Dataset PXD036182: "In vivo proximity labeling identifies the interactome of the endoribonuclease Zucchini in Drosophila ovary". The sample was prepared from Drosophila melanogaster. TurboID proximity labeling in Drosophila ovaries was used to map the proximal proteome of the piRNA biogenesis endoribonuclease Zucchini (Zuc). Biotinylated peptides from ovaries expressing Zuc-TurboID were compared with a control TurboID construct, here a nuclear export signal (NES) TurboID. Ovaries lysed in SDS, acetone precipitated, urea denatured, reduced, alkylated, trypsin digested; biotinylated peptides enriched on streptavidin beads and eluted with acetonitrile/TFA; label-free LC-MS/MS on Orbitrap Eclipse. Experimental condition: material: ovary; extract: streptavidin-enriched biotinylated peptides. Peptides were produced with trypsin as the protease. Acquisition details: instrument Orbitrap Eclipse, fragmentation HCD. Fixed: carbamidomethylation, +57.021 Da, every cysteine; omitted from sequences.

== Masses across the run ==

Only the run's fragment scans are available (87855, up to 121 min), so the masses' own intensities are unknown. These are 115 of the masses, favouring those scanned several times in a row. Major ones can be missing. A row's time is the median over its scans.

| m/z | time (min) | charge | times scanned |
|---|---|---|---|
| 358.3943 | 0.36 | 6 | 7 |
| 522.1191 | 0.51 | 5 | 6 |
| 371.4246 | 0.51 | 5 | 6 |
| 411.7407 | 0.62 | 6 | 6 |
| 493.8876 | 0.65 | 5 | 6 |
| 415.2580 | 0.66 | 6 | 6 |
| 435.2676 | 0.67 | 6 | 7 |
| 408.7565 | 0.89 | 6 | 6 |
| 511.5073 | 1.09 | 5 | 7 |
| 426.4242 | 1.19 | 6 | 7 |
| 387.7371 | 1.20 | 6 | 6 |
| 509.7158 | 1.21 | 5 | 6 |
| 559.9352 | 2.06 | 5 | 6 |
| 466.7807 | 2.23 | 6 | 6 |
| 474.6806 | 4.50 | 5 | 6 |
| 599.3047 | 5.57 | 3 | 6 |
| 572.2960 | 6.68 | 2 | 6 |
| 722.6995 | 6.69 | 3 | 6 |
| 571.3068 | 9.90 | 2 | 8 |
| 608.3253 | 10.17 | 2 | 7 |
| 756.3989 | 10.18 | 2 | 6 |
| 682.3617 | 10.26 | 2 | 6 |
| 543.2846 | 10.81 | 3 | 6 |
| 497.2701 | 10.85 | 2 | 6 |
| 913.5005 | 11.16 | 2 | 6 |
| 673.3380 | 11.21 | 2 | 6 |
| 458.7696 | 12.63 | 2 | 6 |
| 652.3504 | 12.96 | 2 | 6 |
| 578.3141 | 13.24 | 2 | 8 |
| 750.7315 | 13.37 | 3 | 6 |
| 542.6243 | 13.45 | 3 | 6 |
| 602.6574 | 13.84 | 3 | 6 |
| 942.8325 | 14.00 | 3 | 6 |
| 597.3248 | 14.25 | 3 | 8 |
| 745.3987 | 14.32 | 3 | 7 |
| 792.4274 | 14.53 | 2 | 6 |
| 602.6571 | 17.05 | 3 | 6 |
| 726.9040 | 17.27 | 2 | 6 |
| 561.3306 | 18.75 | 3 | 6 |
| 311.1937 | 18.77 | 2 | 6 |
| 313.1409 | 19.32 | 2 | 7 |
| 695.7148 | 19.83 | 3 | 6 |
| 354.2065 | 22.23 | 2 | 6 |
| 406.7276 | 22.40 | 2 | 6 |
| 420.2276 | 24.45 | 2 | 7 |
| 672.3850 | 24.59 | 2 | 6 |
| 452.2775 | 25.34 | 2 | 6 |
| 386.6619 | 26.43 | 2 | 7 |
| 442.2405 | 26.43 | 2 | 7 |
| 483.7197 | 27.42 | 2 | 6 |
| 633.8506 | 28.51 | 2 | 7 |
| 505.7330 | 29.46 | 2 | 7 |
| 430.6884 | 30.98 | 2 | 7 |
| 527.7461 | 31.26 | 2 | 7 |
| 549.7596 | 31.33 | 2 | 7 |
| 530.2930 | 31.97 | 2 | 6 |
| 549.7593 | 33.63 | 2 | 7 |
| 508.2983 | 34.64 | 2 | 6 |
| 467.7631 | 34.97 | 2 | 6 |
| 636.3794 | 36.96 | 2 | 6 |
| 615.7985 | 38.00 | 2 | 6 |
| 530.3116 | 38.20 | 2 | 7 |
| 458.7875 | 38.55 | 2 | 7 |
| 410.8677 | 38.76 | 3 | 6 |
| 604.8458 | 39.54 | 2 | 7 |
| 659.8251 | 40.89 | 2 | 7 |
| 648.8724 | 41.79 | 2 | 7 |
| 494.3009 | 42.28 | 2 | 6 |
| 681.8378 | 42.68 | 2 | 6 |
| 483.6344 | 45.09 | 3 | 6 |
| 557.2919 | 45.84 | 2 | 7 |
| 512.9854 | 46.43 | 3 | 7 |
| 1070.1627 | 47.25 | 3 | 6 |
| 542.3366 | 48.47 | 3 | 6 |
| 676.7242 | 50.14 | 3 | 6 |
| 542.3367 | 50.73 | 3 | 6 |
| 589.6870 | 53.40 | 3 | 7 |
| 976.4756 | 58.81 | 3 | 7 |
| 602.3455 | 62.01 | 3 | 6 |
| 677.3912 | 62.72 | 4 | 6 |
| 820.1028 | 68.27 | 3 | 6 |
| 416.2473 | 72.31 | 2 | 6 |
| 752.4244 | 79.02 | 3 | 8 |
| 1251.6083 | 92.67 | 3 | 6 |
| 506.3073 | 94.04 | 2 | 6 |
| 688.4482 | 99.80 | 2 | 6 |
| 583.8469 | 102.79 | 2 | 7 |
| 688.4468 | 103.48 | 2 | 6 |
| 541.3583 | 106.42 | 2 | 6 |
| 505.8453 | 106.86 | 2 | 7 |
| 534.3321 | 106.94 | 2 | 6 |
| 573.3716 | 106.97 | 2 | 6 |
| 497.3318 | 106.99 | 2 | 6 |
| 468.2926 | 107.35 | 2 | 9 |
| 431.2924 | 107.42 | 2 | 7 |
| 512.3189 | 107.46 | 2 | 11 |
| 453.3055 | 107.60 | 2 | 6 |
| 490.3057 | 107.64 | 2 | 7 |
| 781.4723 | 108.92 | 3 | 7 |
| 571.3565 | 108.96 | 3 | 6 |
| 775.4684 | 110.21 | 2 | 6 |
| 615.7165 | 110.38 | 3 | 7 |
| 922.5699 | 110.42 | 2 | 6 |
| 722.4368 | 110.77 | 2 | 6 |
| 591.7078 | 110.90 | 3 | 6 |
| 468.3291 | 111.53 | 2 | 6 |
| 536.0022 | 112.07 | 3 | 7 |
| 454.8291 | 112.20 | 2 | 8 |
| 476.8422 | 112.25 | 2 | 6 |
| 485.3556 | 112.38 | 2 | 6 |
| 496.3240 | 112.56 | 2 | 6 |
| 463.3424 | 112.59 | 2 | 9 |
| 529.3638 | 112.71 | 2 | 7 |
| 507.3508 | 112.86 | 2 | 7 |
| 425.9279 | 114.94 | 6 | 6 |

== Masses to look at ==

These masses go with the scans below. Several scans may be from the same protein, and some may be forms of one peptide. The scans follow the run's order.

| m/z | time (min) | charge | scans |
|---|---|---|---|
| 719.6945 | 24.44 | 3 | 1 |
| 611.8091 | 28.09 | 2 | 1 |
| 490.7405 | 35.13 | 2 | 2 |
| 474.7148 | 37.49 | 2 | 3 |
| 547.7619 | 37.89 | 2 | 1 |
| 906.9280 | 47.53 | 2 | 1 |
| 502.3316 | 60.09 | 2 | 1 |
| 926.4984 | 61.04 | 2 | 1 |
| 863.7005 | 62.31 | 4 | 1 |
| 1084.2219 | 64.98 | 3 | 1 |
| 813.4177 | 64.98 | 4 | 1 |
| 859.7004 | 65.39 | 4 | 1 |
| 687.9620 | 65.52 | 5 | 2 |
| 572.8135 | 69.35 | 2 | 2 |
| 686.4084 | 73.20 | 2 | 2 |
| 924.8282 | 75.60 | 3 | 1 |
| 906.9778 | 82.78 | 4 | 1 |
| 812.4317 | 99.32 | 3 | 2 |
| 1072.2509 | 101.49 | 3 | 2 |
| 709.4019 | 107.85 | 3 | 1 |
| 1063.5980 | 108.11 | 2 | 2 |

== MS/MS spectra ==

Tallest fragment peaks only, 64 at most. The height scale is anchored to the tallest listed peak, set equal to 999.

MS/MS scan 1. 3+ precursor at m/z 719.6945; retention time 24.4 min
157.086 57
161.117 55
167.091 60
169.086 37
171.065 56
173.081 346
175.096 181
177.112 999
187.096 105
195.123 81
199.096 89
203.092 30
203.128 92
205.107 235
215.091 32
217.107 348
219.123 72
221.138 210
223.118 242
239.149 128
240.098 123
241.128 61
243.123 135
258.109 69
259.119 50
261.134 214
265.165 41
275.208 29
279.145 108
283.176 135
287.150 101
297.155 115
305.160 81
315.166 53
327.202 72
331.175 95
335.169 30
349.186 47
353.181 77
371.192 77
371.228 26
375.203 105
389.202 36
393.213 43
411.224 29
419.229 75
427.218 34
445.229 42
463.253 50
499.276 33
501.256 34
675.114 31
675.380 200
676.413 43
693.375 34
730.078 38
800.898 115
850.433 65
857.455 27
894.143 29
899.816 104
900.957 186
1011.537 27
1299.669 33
Interpreted peaks:
240.098 b(3)-H2O
258.109 b(3)
275.208 y(2)
800.898 y(13)^2
850.433 y(14)^2
900.957 y(15)^2
1011.537 y(8)
1299.669 y(10)
Rank 1: [Acetyl]-ASGVTVSDVCKTTYEEIKK 90%

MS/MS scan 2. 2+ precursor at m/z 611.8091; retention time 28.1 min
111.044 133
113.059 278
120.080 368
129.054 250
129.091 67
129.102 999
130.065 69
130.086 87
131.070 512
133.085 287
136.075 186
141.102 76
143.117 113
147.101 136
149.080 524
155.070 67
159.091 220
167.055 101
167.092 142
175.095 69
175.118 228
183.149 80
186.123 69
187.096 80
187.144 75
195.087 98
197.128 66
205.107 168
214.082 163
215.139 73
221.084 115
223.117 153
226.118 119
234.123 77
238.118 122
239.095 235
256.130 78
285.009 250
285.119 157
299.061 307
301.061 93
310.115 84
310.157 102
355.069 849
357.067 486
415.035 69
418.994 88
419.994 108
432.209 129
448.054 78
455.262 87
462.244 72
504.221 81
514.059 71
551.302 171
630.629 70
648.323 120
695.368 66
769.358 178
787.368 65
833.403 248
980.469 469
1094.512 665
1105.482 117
Interpreted peaks:
120.080 imm. F
159.091 imm. W
175.118 y(1)
226.118 b(2)-NH3
462.244 y(3)
648.323 y(4)
833.403 y(6)
980.469 y(7)
1094.512 y(8)
Rank 1: KNFGQWTWR 95%

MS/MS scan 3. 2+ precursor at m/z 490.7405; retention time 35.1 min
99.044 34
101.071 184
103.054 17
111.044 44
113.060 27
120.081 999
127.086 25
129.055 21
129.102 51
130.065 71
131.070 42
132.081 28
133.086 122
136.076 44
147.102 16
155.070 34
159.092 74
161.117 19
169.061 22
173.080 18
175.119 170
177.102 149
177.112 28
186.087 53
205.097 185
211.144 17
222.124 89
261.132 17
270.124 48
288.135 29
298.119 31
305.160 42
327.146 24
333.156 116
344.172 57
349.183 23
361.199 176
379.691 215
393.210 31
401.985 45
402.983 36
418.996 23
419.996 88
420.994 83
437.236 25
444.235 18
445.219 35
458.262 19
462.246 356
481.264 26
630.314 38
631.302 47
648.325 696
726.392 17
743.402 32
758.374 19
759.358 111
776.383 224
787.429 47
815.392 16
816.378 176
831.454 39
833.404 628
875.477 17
Compared with scan 2, the neutral mass is about 242.14 Da lighter. Recurring here: scan 2's y(1), y(3), y(4) and y(6).
Interpreted peaks:
101.071 imm. Q
120.081 imm. F
159.092 imm. W
175.119 y(1)
177.102 a(2)
186.087 GQ internal
205.097 b(2)
270.124 WT-H2O internal
288.135 WT internal
305.160 a(3)
333.156 b(3)
344.172 y(2)-NH3
361.199 y(2)
379.691 y(5)-H2O^2
444.235 y(3)-H2O
445.219 y(3)-NH3
462.246 y(3)
630.314 y(4)-H2O
631.302 y(4)-NH3
648.325 y(4)
758.374 y(5)-H2O
759.358 y(5)-NH3
776.383 y(5)
815.392 y(6)-H2O
816.378 y(6)-NH3
833.404 y(6)
Rank 1: FGQWTWR 99%

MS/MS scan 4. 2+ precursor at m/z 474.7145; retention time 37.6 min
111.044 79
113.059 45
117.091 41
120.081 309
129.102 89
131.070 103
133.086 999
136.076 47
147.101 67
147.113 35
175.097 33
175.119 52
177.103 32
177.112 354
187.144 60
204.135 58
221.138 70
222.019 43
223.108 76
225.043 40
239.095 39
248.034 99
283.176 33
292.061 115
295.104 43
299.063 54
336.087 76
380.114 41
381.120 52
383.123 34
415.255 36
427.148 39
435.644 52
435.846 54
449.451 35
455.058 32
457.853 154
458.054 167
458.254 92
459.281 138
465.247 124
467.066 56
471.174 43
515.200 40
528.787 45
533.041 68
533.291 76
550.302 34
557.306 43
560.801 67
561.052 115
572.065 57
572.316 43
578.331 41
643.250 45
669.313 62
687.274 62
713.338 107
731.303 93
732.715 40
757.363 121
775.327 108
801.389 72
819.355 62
Interpreted peaks: -
Rank 1: none found

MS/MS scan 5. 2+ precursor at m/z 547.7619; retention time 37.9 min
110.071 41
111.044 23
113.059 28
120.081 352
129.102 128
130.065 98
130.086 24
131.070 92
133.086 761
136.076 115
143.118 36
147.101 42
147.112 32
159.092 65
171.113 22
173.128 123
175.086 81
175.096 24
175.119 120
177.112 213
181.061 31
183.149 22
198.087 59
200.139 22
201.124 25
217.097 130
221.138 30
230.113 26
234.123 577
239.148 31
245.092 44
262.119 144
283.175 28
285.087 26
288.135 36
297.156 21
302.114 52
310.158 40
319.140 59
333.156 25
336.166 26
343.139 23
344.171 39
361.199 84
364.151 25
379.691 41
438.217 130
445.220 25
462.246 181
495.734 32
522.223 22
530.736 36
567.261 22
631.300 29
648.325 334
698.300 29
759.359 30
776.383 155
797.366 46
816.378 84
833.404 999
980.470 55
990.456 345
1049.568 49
Against scan 3, this peptide measures about 114.04 Da heavier. Recurring here: scan 3's y(1), y(2), y(3), y(4), y(5) and y(6). Shifted by that mass: that scan's b(2) to 319.140 (b(3) here).
Interpreted peaks:
120.081 imm. F
159.092 imm. W
175.119 y(1)
234.123 a(2)
245.092 b(2)-NH3
262.119 b(2)
288.135 WT internal
302.114 b(3)-NH3
319.140 b(3)
333.156 FGQ internal
344.171 y(2)-NH3
361.199 y(2)
379.691 y(5)-H2O^2
445.220 y(3)-NH3
462.246 y(3)
631.300 y(4)-NH3
648.325 y(4)
759.359 y(5)-NH3
776.383 y(5)
816.378 y(6)-NH3
833.404 y(6)
980.470 y(7)
Rank 1: NFGQWTWR 99%

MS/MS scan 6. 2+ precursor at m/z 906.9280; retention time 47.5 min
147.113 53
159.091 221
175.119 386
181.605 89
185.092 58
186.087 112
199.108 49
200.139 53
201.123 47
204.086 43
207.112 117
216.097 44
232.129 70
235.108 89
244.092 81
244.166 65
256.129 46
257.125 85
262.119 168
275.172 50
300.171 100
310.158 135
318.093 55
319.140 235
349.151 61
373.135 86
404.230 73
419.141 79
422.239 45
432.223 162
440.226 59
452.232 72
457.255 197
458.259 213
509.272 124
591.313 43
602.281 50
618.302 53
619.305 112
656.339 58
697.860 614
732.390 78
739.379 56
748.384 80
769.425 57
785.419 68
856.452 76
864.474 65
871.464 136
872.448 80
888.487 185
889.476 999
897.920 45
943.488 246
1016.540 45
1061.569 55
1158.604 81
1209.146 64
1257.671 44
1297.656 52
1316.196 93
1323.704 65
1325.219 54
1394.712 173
Interpreted peaks:
147.113 y(1)
200.139 y(2)-H2O
201.123 y(2)-NH3
275.172 y(3)
318.093 b(3)
404.230 y(4)-H2O
419.141 b(4)
422.239 y(4)
509.272 y(5)
656.339 y(6)
697.860 y(11)^2
739.379 y(12)-H2O^2
748.384 y(12)^2
769.425 y(7)
856.452 y(8)
897.920 prec-H2O^2
943.488 y(9)
1297.656 y(10)
1394.712 y(11)
Rank 1: SDDTPK[Biotin]SSIFSFGAK 90%

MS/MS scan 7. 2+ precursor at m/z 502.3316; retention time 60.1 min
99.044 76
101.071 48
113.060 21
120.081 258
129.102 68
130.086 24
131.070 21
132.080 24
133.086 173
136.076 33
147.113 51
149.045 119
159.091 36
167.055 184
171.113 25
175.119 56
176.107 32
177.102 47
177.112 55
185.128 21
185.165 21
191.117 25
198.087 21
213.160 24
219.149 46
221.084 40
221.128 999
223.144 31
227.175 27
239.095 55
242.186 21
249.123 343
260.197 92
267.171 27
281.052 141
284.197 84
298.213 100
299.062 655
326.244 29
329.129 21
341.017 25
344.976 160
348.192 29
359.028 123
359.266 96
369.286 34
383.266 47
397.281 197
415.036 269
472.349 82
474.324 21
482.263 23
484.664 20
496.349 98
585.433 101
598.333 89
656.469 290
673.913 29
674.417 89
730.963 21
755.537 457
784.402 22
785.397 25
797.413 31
Interpreted peaks:
120.081 imm. F
129.102 y(1)-H2O
130.086 y(1)-NH3
147.113 y(1)
171.113 VA internal
185.128 AI internal
185.165 LV-CO internal
213.160 LV internal
221.128 a(2)
227.175 IL internal
242.186 y(2)-H2O
249.123 b(2)
260.197 y(2)
284.197 VAI internal
298.213 AIL internal
326.244 ILV internal
348.192 b(3)
359.266 y(3)
397.281 VAIL internal
472.349 y(4)
585.433 y(5)
656.469 y(6)
755.537 y(7)
Rank 1: TFVAILVLK 99%

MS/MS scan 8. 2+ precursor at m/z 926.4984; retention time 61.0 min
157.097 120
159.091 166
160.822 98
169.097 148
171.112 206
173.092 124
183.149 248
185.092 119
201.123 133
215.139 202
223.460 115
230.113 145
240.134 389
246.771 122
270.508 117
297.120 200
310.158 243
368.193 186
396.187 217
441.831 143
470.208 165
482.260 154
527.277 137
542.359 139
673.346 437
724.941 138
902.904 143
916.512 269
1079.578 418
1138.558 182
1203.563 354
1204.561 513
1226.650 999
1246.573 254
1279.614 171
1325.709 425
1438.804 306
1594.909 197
Interpreted peaks:
230.113 a(2)
297.120 b(3)-H2O
396.187 b(4)-H2O
527.277 b(5)
916.512 y(9)
1079.578 y(10)
1226.650 y(11)
1325.709 y(12)
1438.804 y(13)
1594.909 y(15)
Rank 1: EQGVLVFYNGLSASVLR 90%

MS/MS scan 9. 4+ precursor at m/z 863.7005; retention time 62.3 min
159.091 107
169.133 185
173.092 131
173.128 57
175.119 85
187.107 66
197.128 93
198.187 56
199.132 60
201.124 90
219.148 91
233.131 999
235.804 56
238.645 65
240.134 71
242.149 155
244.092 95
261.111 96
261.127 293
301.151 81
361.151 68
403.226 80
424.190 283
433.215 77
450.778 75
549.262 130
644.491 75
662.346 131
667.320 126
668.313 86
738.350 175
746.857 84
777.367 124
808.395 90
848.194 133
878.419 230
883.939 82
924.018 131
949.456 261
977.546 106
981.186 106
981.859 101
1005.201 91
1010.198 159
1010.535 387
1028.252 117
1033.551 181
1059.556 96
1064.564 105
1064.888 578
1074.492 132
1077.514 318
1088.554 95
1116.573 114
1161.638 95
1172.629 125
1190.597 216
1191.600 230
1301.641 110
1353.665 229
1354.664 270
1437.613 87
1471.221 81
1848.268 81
Interpreted peaks:
175.119 y(1)
197.128 b(2)-CH4SO
233.131 a(2)
261.127 b(2)
301.151 QAT internal
424.190 b(3)
549.262 y(5)
662.346 y(6)
777.367 y(7)
878.419 y(8)
949.456 y(9)
981.186 y(27)^3
1010.198 y(28)^3
1010.535 y(28)^3 iso1
1064.564 y(29)^3
1077.514 y(10)
1190.597 y(11)
1191.600 y(11) iso1
1353.665 y(12)
1354.664 y(12) iso1
Rank 1: M[Oxidation]LYSSSFDALKKSLVGVQKYIQATDLSEASR 90%

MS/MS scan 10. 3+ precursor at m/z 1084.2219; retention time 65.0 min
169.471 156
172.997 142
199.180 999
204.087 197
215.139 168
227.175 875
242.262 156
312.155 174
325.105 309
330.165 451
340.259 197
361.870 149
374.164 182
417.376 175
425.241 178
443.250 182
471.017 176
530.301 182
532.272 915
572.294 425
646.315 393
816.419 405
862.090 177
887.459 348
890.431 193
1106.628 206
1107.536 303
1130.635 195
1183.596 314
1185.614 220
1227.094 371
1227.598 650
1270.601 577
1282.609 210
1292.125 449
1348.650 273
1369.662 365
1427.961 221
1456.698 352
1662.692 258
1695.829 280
Interpreted peaks:
199.180 a(2)
215.139 LT internal
227.175 b(2)
312.155 LTD-H2O internal
330.165 LTD internal
340.259 b(3)
443.250 ILTD internal
532.272 y(5)
646.315 y(6)
816.419 y(8)
887.459 y(9)
1107.536 y(11)
1227.094 y(22)^2
1227.598 y(22)^2 iso1
1270.601 y(12)
1282.609 y(23)-H2O^2
1369.662 y(13)
Rank 1: LILTDLEPALQYCTHLVYGYAGINPSSNK 90%

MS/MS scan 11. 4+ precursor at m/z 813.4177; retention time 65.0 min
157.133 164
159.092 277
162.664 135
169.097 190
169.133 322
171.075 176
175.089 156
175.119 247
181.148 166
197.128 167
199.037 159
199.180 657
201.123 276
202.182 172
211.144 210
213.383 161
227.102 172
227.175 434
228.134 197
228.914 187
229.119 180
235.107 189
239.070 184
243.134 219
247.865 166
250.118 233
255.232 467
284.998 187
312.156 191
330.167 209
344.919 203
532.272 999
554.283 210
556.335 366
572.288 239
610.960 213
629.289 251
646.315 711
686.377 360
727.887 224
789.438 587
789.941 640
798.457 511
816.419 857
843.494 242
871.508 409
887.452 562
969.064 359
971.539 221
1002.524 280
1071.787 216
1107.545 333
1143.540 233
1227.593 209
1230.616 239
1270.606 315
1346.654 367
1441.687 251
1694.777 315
Same neutral mass as scan 10, at another charge and at about the same time. Recurring here: that scan's b(2), y(5), y(6), y(8), y(9), y(11) and y(12).
Interpreted peaks:
199.180 a(2)
227.175 b(2)
312.156 LTD-H2O internal
330.167 LTD internal
532.272 y(5)
554.283 y(11)^2
556.335 b(5)
629.289 y(6)-NH3
646.315 y(6)
798.457 b(7)
816.419 y(8)
887.452 y(9)
1107.545 y(11)
1270.606 y(12)
Rank 1: LILTDLEPALQYCTHLVYGYAGINPSSNK 90%

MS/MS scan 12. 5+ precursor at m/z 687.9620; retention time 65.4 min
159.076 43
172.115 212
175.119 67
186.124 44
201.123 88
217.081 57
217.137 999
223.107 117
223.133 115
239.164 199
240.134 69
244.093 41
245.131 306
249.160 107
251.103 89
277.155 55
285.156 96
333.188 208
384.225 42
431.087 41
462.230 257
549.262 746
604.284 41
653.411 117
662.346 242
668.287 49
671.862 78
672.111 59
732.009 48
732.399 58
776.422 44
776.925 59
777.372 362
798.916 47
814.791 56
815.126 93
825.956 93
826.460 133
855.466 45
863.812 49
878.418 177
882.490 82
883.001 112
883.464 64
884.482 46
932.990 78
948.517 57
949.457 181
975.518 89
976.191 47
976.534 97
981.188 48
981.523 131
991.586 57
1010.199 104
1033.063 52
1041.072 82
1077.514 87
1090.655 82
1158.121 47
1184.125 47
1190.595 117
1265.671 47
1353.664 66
Relative to scan 9, this peptide measures about 16.00 Da lighter. The peaks in common include scan 9's y(7), y(8), y(9), y(10), y(11), y(12), y(27)^3 and y(28)^3. Shifted by that mass: that scan's b(2) to 245.131.
Interpreted peaks:
159.076 AS internal
175.119 y(1)
201.123 SL internal
217.081 TD internal
217.137 a(2)
223.107 y(4)-NH3^2
245.131 b(2)
249.160 LY-CO internal
251.103 YS internal
277.155 LY internal
285.156 GVQ internal
333.188 y(3)
384.225 VGVQ internal
462.230 y(4)
549.262 y(5)
662.346 y(6)
777.372 y(7)
878.418 y(8)
883.464 y(16)^2
932.990 y(17)^2
949.457 y(9)
981.188 y(27)^3
981.523 y(27)^3 iso1
1010.199 y(28)^3
1077.514 y(10)
1190.595 y(11)
1353.664 y(12)
Rank 1: MLYSSSFDALKKSLVGVQKYIQATDLSEASR 99%

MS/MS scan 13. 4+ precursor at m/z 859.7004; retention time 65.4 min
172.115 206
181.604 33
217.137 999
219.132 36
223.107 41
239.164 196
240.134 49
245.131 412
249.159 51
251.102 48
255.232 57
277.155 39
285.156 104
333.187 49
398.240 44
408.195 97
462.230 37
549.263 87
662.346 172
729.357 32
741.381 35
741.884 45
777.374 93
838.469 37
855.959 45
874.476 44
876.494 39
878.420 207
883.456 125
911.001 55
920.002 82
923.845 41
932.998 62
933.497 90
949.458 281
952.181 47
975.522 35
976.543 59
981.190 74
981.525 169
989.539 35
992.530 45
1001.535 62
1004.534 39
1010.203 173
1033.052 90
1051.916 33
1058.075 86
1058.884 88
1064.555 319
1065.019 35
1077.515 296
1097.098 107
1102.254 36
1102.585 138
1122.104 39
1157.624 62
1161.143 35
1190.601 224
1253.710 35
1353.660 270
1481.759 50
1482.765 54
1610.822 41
Same neutral mass as scan 12, in a different charge state and at about the same time. The peaks in common include scan 12's y(9), y(10), y(11), y(12), y(16)^2, y(17)^2, y(27)^3 and y(28)^3.
Interpreted peaks:
217.137 a(2)
223.107 y(4)-NH3^2
245.131 b(2)
249.159 LY-CO internal
251.102 YS internal
277.155 LY internal
285.156 GVQ internal
333.187 y(3)
408.195 b(3)
462.230 y(4)
549.263 y(5)
662.346 y(6)
741.381 y(13)^2
741.884 y(13)^2 iso1
777.374 y(7)
878.420 y(8)
883.456 y(16)^2
932.998 y(17)^2
933.497 y(17)^2 iso1
949.458 y(9)
952.181 y(26)^3
981.190 y(27)^3
981.525 y(27)^3 iso1
989.539 y(18)^2
1010.203 y(28)^3
1033.052 y(19)^2
1058.884 b(29)^3
1064.555 y(29)^3
1077.515 y(10)
1097.098 y(20)^2
1102.254 y(30)^3
1161.143 y(21)^2
1190.601 y(11)
1353.660 y(12)
1481.759 y(13)
1482.765 y(13) iso1
Rank 1: MLYSSSFDALKKSLVGVQKYIQATDLSEASR 99%

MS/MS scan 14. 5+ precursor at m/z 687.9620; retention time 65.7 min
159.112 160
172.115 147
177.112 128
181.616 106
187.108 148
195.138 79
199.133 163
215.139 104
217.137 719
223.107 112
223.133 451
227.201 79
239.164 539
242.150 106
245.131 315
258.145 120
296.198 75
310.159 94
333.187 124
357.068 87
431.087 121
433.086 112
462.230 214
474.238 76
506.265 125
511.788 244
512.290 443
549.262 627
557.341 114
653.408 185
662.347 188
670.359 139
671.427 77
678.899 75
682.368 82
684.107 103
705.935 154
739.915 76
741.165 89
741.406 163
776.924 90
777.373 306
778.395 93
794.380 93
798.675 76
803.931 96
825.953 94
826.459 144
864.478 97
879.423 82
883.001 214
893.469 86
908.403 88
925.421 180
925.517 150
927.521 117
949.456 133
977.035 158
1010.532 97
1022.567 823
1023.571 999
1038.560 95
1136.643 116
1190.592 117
Same precursor as scan 12 and at about the same time. Shared peaks include that scan's b(2), y(3), y(4), y(5), y(6), y(7), y(9) and y(11).
Interpreted peaks:
217.137 a(2)
223.107 y(4)-NH3^2
245.131 b(2)
333.187 y(3)
462.230 y(4)
549.262 y(5)
662.347 y(6)
777.373 y(7)
949.456 y(9)
1190.592 y(11)
Rank 1: MLYSSSFDALKKSLVGVQKYIQATDLSEASR 90%

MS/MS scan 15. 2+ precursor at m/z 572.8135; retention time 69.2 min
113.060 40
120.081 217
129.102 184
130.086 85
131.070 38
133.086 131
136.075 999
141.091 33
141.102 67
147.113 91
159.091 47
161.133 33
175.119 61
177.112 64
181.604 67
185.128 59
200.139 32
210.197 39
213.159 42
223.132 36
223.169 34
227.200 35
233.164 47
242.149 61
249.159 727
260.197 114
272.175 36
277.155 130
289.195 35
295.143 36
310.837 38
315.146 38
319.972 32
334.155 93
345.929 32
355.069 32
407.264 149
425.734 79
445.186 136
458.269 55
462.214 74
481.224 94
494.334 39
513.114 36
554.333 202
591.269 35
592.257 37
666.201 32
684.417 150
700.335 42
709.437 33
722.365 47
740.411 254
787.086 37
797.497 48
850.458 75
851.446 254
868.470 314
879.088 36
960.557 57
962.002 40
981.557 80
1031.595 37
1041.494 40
Interpreted peaks:
120.081 imm. F
129.102 y(1)-H2O
130.086 y(1)-NH3
136.075 imm. Y
147.113 y(1)
159.091 imm. W
242.149 LQ internal
249.159 a(2)
260.197 y(2)
277.155 b(2)
295.143 FF internal
315.146 QW internal
334.155 WF internal
407.264 y(3)
462.214 QWF internal
481.224 WFF internal
554.333 y(4)
740.411 y(5)
851.446 y(6)-NH3
868.470 y(6)
981.557 y(7)
Rank 1: YLQWFFLK 99%

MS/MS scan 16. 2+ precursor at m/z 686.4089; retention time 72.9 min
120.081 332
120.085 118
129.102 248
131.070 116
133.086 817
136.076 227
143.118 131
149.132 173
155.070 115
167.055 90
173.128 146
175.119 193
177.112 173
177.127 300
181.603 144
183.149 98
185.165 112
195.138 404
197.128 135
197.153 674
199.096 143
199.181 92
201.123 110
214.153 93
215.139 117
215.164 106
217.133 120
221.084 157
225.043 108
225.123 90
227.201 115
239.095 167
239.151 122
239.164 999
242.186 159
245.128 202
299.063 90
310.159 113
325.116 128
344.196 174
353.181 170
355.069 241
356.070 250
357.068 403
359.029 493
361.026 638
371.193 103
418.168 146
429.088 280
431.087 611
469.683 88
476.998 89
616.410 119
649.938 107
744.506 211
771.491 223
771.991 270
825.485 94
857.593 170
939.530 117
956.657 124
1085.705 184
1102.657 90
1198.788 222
Interpreted peaks: -
Rank 1: unknown

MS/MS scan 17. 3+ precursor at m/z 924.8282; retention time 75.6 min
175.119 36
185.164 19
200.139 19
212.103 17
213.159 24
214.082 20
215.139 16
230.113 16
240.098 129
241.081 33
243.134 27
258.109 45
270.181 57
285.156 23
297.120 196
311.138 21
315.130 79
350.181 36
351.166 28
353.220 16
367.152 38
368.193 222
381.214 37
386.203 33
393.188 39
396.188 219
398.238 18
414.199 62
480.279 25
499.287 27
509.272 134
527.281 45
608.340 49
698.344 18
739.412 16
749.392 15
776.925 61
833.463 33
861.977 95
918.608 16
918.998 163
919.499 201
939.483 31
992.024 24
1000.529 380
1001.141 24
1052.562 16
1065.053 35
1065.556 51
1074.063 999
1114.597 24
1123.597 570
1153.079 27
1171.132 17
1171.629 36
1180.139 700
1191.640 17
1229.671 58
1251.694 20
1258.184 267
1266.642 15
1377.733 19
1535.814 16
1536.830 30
Interpreted peaks:
175.119 y(1)
185.164 VL-CO internal
213.159 VL internal
215.139 LT internal
230.113 a(2)
240.098 b(2)-H2O
241.081 b(2)-NH3
258.109 b(2)
270.181 GVL internal
285.156 QGV internal
297.120 b(3)-H2O
311.138 FY internal
315.130 b(3)
386.203 a(4)
396.188 b(4)-H2O
398.238 QGVL internal
414.199 b(4)
499.287 a(5)
509.272 b(5)-H2O
527.281 b(5)
608.340 b(6)-H2O
698.344 y(6)
776.925 y(14)^2
833.463 y(15)^2
861.977 y(16)^2
918.998 y(17)^2
919.499 y(17)^2 iso1
939.483 y(8)
992.024 y(18)-NH3^2
1000.529 y(18)^2
1065.053 y(19)-H2O^2
1065.556 y(19)-NH3^2
1074.063 y(19)^2
1114.597 y(20)-H2O^2
1123.597 y(20)^2
1171.132 y(21)-H2O^2
1171.629 y(21)-NH3^2
1180.139 y(21)^2
1191.640 y(10)-NH3
1229.671 y(22)^2
1258.184 y(23)^2
1377.733 y(12)-NH3
1535.814 y(14)-NH3
Rank 1: EQGVLVFYNGLSASVLRQLTYSTAR 99%

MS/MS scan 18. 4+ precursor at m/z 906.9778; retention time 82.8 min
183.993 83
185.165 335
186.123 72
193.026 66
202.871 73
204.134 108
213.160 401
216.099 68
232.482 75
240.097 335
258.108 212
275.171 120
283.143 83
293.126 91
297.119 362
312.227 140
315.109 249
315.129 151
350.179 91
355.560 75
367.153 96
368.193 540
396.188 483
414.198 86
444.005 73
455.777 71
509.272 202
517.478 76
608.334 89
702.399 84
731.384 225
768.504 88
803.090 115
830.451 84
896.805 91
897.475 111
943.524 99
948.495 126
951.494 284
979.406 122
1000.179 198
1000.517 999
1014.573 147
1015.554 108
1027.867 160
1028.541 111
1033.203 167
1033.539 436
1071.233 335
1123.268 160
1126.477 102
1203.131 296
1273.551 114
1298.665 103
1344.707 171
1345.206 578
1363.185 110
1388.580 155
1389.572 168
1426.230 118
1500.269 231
Interpreted peaks:
186.123 y(2)-H2O
204.134 y(2)
240.097 b(2)-H2O
258.108 b(2)
275.171 y(3)
297.119 b(3)-H2O
312.227 VLV internal
315.129 b(3)
396.188 b(4)-H2O
414.198 b(4)
509.272 b(5)-H2O
608.334 b(6)-H2O
896.805 y(25)^3
1000.179 y(27)^3
1000.517 y(27)^3 iso1
1033.203 y(28)^3
1033.539 y(28)^3 iso1
1344.707 y(25)^2
1345.206 y(25)^2 iso1
1426.230 y(26)^2
Rank 1: EQGVLVFYNGLSASVLRQLTYSTARFGVYEAGK selected as M+1 85%

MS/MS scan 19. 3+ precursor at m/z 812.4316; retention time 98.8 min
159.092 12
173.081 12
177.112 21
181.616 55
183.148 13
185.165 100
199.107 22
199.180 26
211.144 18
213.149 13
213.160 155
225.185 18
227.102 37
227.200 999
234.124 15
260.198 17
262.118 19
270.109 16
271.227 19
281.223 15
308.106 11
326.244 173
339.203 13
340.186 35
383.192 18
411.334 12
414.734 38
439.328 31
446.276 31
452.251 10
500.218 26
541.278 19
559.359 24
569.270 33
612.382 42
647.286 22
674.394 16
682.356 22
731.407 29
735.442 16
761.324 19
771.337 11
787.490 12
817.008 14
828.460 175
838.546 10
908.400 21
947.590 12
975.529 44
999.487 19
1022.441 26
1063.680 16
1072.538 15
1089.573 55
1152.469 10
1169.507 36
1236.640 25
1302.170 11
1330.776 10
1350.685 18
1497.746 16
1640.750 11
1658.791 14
Interpreted peaks:
159.092 imm. W
185.165 a(2)
213.160 b(2)
260.198 y(2)
270.109 PGD internal
326.244 b(3)
340.186 IPE internal
383.192 PGDL internal
411.334 a(4)
414.734 y(7)^2
439.328 b(4)
446.276 y(3)
500.218 PELC internal
559.359 y(4)
569.270 PGDLW internal
647.286 PELCF internal
682.356 PGDLWL internal
731.407 y(6)
761.324 PELCFN internal
828.460 y(7)
975.529 y(8)
1072.538 y(9)-NH3
1089.573 y(9)
1236.640 y(10)
1350.685 y(11)
1497.746 y(12)
1640.750 y(13)-NH3
Rank 1: VILIPELCFNFNFPGDLWLK 99%
Probable second peptide in the scan: DSLQM[Oxidation]SLSLLPTNALVGLITFGK [z=3] - y(4) 452.251, y(7) 735.442, y(9) 947.590, y(13) 1330.776

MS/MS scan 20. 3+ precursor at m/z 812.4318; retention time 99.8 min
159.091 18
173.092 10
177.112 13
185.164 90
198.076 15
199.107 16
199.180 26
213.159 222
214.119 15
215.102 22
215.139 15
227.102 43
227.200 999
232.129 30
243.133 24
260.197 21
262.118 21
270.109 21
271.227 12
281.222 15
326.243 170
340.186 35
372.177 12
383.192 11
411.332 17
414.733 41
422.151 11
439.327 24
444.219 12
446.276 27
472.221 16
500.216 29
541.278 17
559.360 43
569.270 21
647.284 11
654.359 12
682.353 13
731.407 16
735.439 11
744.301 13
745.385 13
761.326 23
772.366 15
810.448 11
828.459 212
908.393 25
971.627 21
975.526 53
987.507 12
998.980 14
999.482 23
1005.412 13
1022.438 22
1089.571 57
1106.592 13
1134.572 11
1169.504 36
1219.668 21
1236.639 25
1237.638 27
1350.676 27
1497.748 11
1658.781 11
Same precursor as scan 19. Recurring here: scan 19's y(6), y(7), y(7)^2, y(8), y(9), y(10), y(11) and y(12).
Interpreted peaks:
159.091 imm. W
185.164 a(2)
213.159 b(2)
260.197 y(2)
270.109 PGD internal
326.243 b(3)
340.186 IPE internal
383.192 PGDL internal
411.332 a(4)
414.733 y(7)^2
422.151 CFN internal
439.327 b(4)
446.276 y(3)
472.221 GDLW internal
500.216 PELC internal
559.360 y(4)
569.270 PGDLW internal
647.284 PELCF internal
682.353 PGDLWL internal
731.407 y(6)
761.326 PELCFN internal
810.448 y(7)-H2O
828.459 y(7)
975.526 y(8)
998.980 y(16)^2
999.482 y(16)^2 iso1
1089.571 y(9)
1236.639 y(10)
1237.638 y(10) iso1
1350.676 y(11)
1497.748 y(12)
Rank 1: VILIPELCFNFNFPGDLWLK 99%

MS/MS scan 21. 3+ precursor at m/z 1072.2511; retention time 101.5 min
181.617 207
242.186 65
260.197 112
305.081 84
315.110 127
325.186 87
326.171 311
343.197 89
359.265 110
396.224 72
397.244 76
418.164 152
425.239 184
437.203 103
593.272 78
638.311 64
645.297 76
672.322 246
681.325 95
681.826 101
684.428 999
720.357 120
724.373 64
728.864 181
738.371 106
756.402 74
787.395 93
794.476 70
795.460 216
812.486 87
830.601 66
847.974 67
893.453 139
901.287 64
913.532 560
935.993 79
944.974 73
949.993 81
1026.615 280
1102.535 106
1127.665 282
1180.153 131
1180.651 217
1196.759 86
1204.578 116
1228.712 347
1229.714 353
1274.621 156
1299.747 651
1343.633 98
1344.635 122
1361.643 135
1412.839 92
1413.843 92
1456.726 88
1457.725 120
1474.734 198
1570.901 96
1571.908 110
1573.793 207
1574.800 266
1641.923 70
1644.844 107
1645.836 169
Interpreted peaks:
242.186 y(2)-H2O
260.197 y(2)
325.186 LTQ-H2O internal
326.171 PLD internal
343.197 LTQ internal
359.265 y(3)
425.239 PLDV internal
672.322 b(12)-H2O^2
681.325 b(12)^2
681.826 b(12)^2 iso1
684.428 y(6)
728.864 b(13)-H2O^2
787.395 b(14)^2
794.476 y(7)-H2O
795.460 y(7)-NH3
812.486 y(7)
893.453 b(17)-NH3^2
913.532 y(8)
949.993 b(18)-NH3^2
1026.615 y(9)
1102.535 b(9)
1127.665 y(10)
1228.712 y(11)
1229.714 y(11) iso1
1274.621 b(11)
1299.747 y(12)
1343.633 b(12)-H2O
1344.635 b(12)-NH3
1361.643 b(12)
1412.839 y(13)
1413.843 y(13) iso1
1456.726 b(13)-H2O
1457.725 b(13)-NH3
1474.734 b(13)
1570.901 y(15)
1571.908 y(15) iso1
1573.793 b(14)
1574.800 b(14) iso1
1641.923 y(16)
1644.844 b(15)
1645.836 b(15) iso1
Rank 1: FQDNLVTHFTASLVAGTIATTLTQPLDVLK 99%

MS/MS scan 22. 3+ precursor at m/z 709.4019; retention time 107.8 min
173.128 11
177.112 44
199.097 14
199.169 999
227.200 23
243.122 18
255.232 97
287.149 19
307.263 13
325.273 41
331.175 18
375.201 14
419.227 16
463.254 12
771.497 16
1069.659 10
Interpreted peaks:
173.128 a(2)
771.497 y(7)
1069.659 y(10)
Rank 1: SLYAIFSQFGQILDIVALK 60%

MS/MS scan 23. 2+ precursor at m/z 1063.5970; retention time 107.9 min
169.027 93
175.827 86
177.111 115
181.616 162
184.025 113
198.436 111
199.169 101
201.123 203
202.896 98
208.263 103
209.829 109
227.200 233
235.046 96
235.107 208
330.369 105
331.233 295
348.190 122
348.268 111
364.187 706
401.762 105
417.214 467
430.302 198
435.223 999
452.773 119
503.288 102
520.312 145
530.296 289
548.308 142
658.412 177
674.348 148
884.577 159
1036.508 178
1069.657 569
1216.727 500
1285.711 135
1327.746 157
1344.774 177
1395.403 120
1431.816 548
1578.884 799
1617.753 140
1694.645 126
Interpreted peaks:
201.123 b(2)
235.107 YA internal
331.233 y(3)
348.190 LYA internal
364.187 b(3)
417.214 b(4)-H2O
430.302 y(4)
435.223 b(4)
520.312 a(5)
530.296 b(5)-H2O
548.308 b(5)
658.412 y(6)
884.577 y(8)
1069.657 y(10)
1216.727 y(11)
1327.746 y(12)-NH3
1344.774 y(12)
1431.816 y(13)
1578.884 y(14)
Rank 1: SLYAIFSQFGQILDIVALK 99%

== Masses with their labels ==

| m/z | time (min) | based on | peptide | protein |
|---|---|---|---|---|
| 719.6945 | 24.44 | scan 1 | [Acetyl]-ASGVTVSDVCKTTYEEIKK | tsr |
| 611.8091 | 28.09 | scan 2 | KNFGQWTWR | Nucleolar protein 16 (Q8MZ24) |
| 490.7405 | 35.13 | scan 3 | FGQWTWR | Nucleolar protein 16 (Q8MZ24) |
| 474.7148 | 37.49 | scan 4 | unknown | - |
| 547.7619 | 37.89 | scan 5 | NFGQWTWR | Nucleolar protein 16 (Q8MZ24) |
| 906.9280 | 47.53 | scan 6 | SDDTPK[Biotin]SSIFSFGAK | Nup50 |
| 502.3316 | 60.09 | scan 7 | TFVAILVLK | Dcr-2 |
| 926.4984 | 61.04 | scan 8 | EQGVLVFYNGLSASVLR | Dic1 |
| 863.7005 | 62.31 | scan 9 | M[Oxidation]LYSSSFDALKKSLVGVQKYIQATDLSEASR | tsr |
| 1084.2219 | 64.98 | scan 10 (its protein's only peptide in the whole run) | LILTDLEPALQYCTHLVYGYAGINPSSNK | Idgf4 (rests on one peptide) |
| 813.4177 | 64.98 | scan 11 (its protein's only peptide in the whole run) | LILTDLEPALQYCTHLVYGYAGINPSSNK | Idgf4 (rests on one peptide) |
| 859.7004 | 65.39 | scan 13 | MLYSSSFDALKKSLVGVQKYIQATDLSEASR | tsr |
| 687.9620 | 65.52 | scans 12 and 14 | MLYSSSFDALKKSLVGVQKYIQATDLSEASR | tsr |
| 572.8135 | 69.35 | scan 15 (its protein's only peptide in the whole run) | YLQWFFLK | LD42868p (Q9W4F8) (rests on one peptide) |
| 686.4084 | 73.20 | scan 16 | unknown | - |
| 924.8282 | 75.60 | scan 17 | EQGVLVFYNGLSASVLRQLTYSTAR | Dic1 |
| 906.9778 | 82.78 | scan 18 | EQGVLVFYNGLSASVLRQLTYSTARFGVYEAGK selected as M+1 | Dic1 |
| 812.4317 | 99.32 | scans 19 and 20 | VILIPELCFNFNFPGDLWLK | Dcr-2 |
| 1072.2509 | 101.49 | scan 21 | FQDNLVTHFTASLVAGTIATTLTQPLDVLK | Dic1 |
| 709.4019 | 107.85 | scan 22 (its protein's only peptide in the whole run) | SLYAIFSQFGQILDIVALK (uncertain) | snf, if the peptide is right (rests on one peptide) |
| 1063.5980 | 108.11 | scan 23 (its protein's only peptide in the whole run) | SLYAIFSQFGQILDIVALK | snf (rests on one peptide) |

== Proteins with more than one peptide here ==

- Scans 1, 9, 12, 13 and 14: 2 peptides of Cofilin/actin-depolymerizing factor homolog (tsr, P45594). These scans cover residues 2-20 and 105-135 of its 148 residues.
- Scans 2, 3 and 5: 3 peptides of Nucleolar protein 16 (CG11563, Q8MZ24). These scans cover residues 156-164 of its 207 residues.
- Scans 7, 19 and 20: 2 peptides of Endoribonuclease Dcr-2 (Dcr-2, A1ZAW0). These scans cover residues 35-43 and 969-988 of its 1722 residues.
- Scans 8, 17, 18 and 21: 4 peptides of BcDNA.GH02431 (Dic1, Q9Y166). These scans cover residues 53-85 and 189-218 of its 280 residues.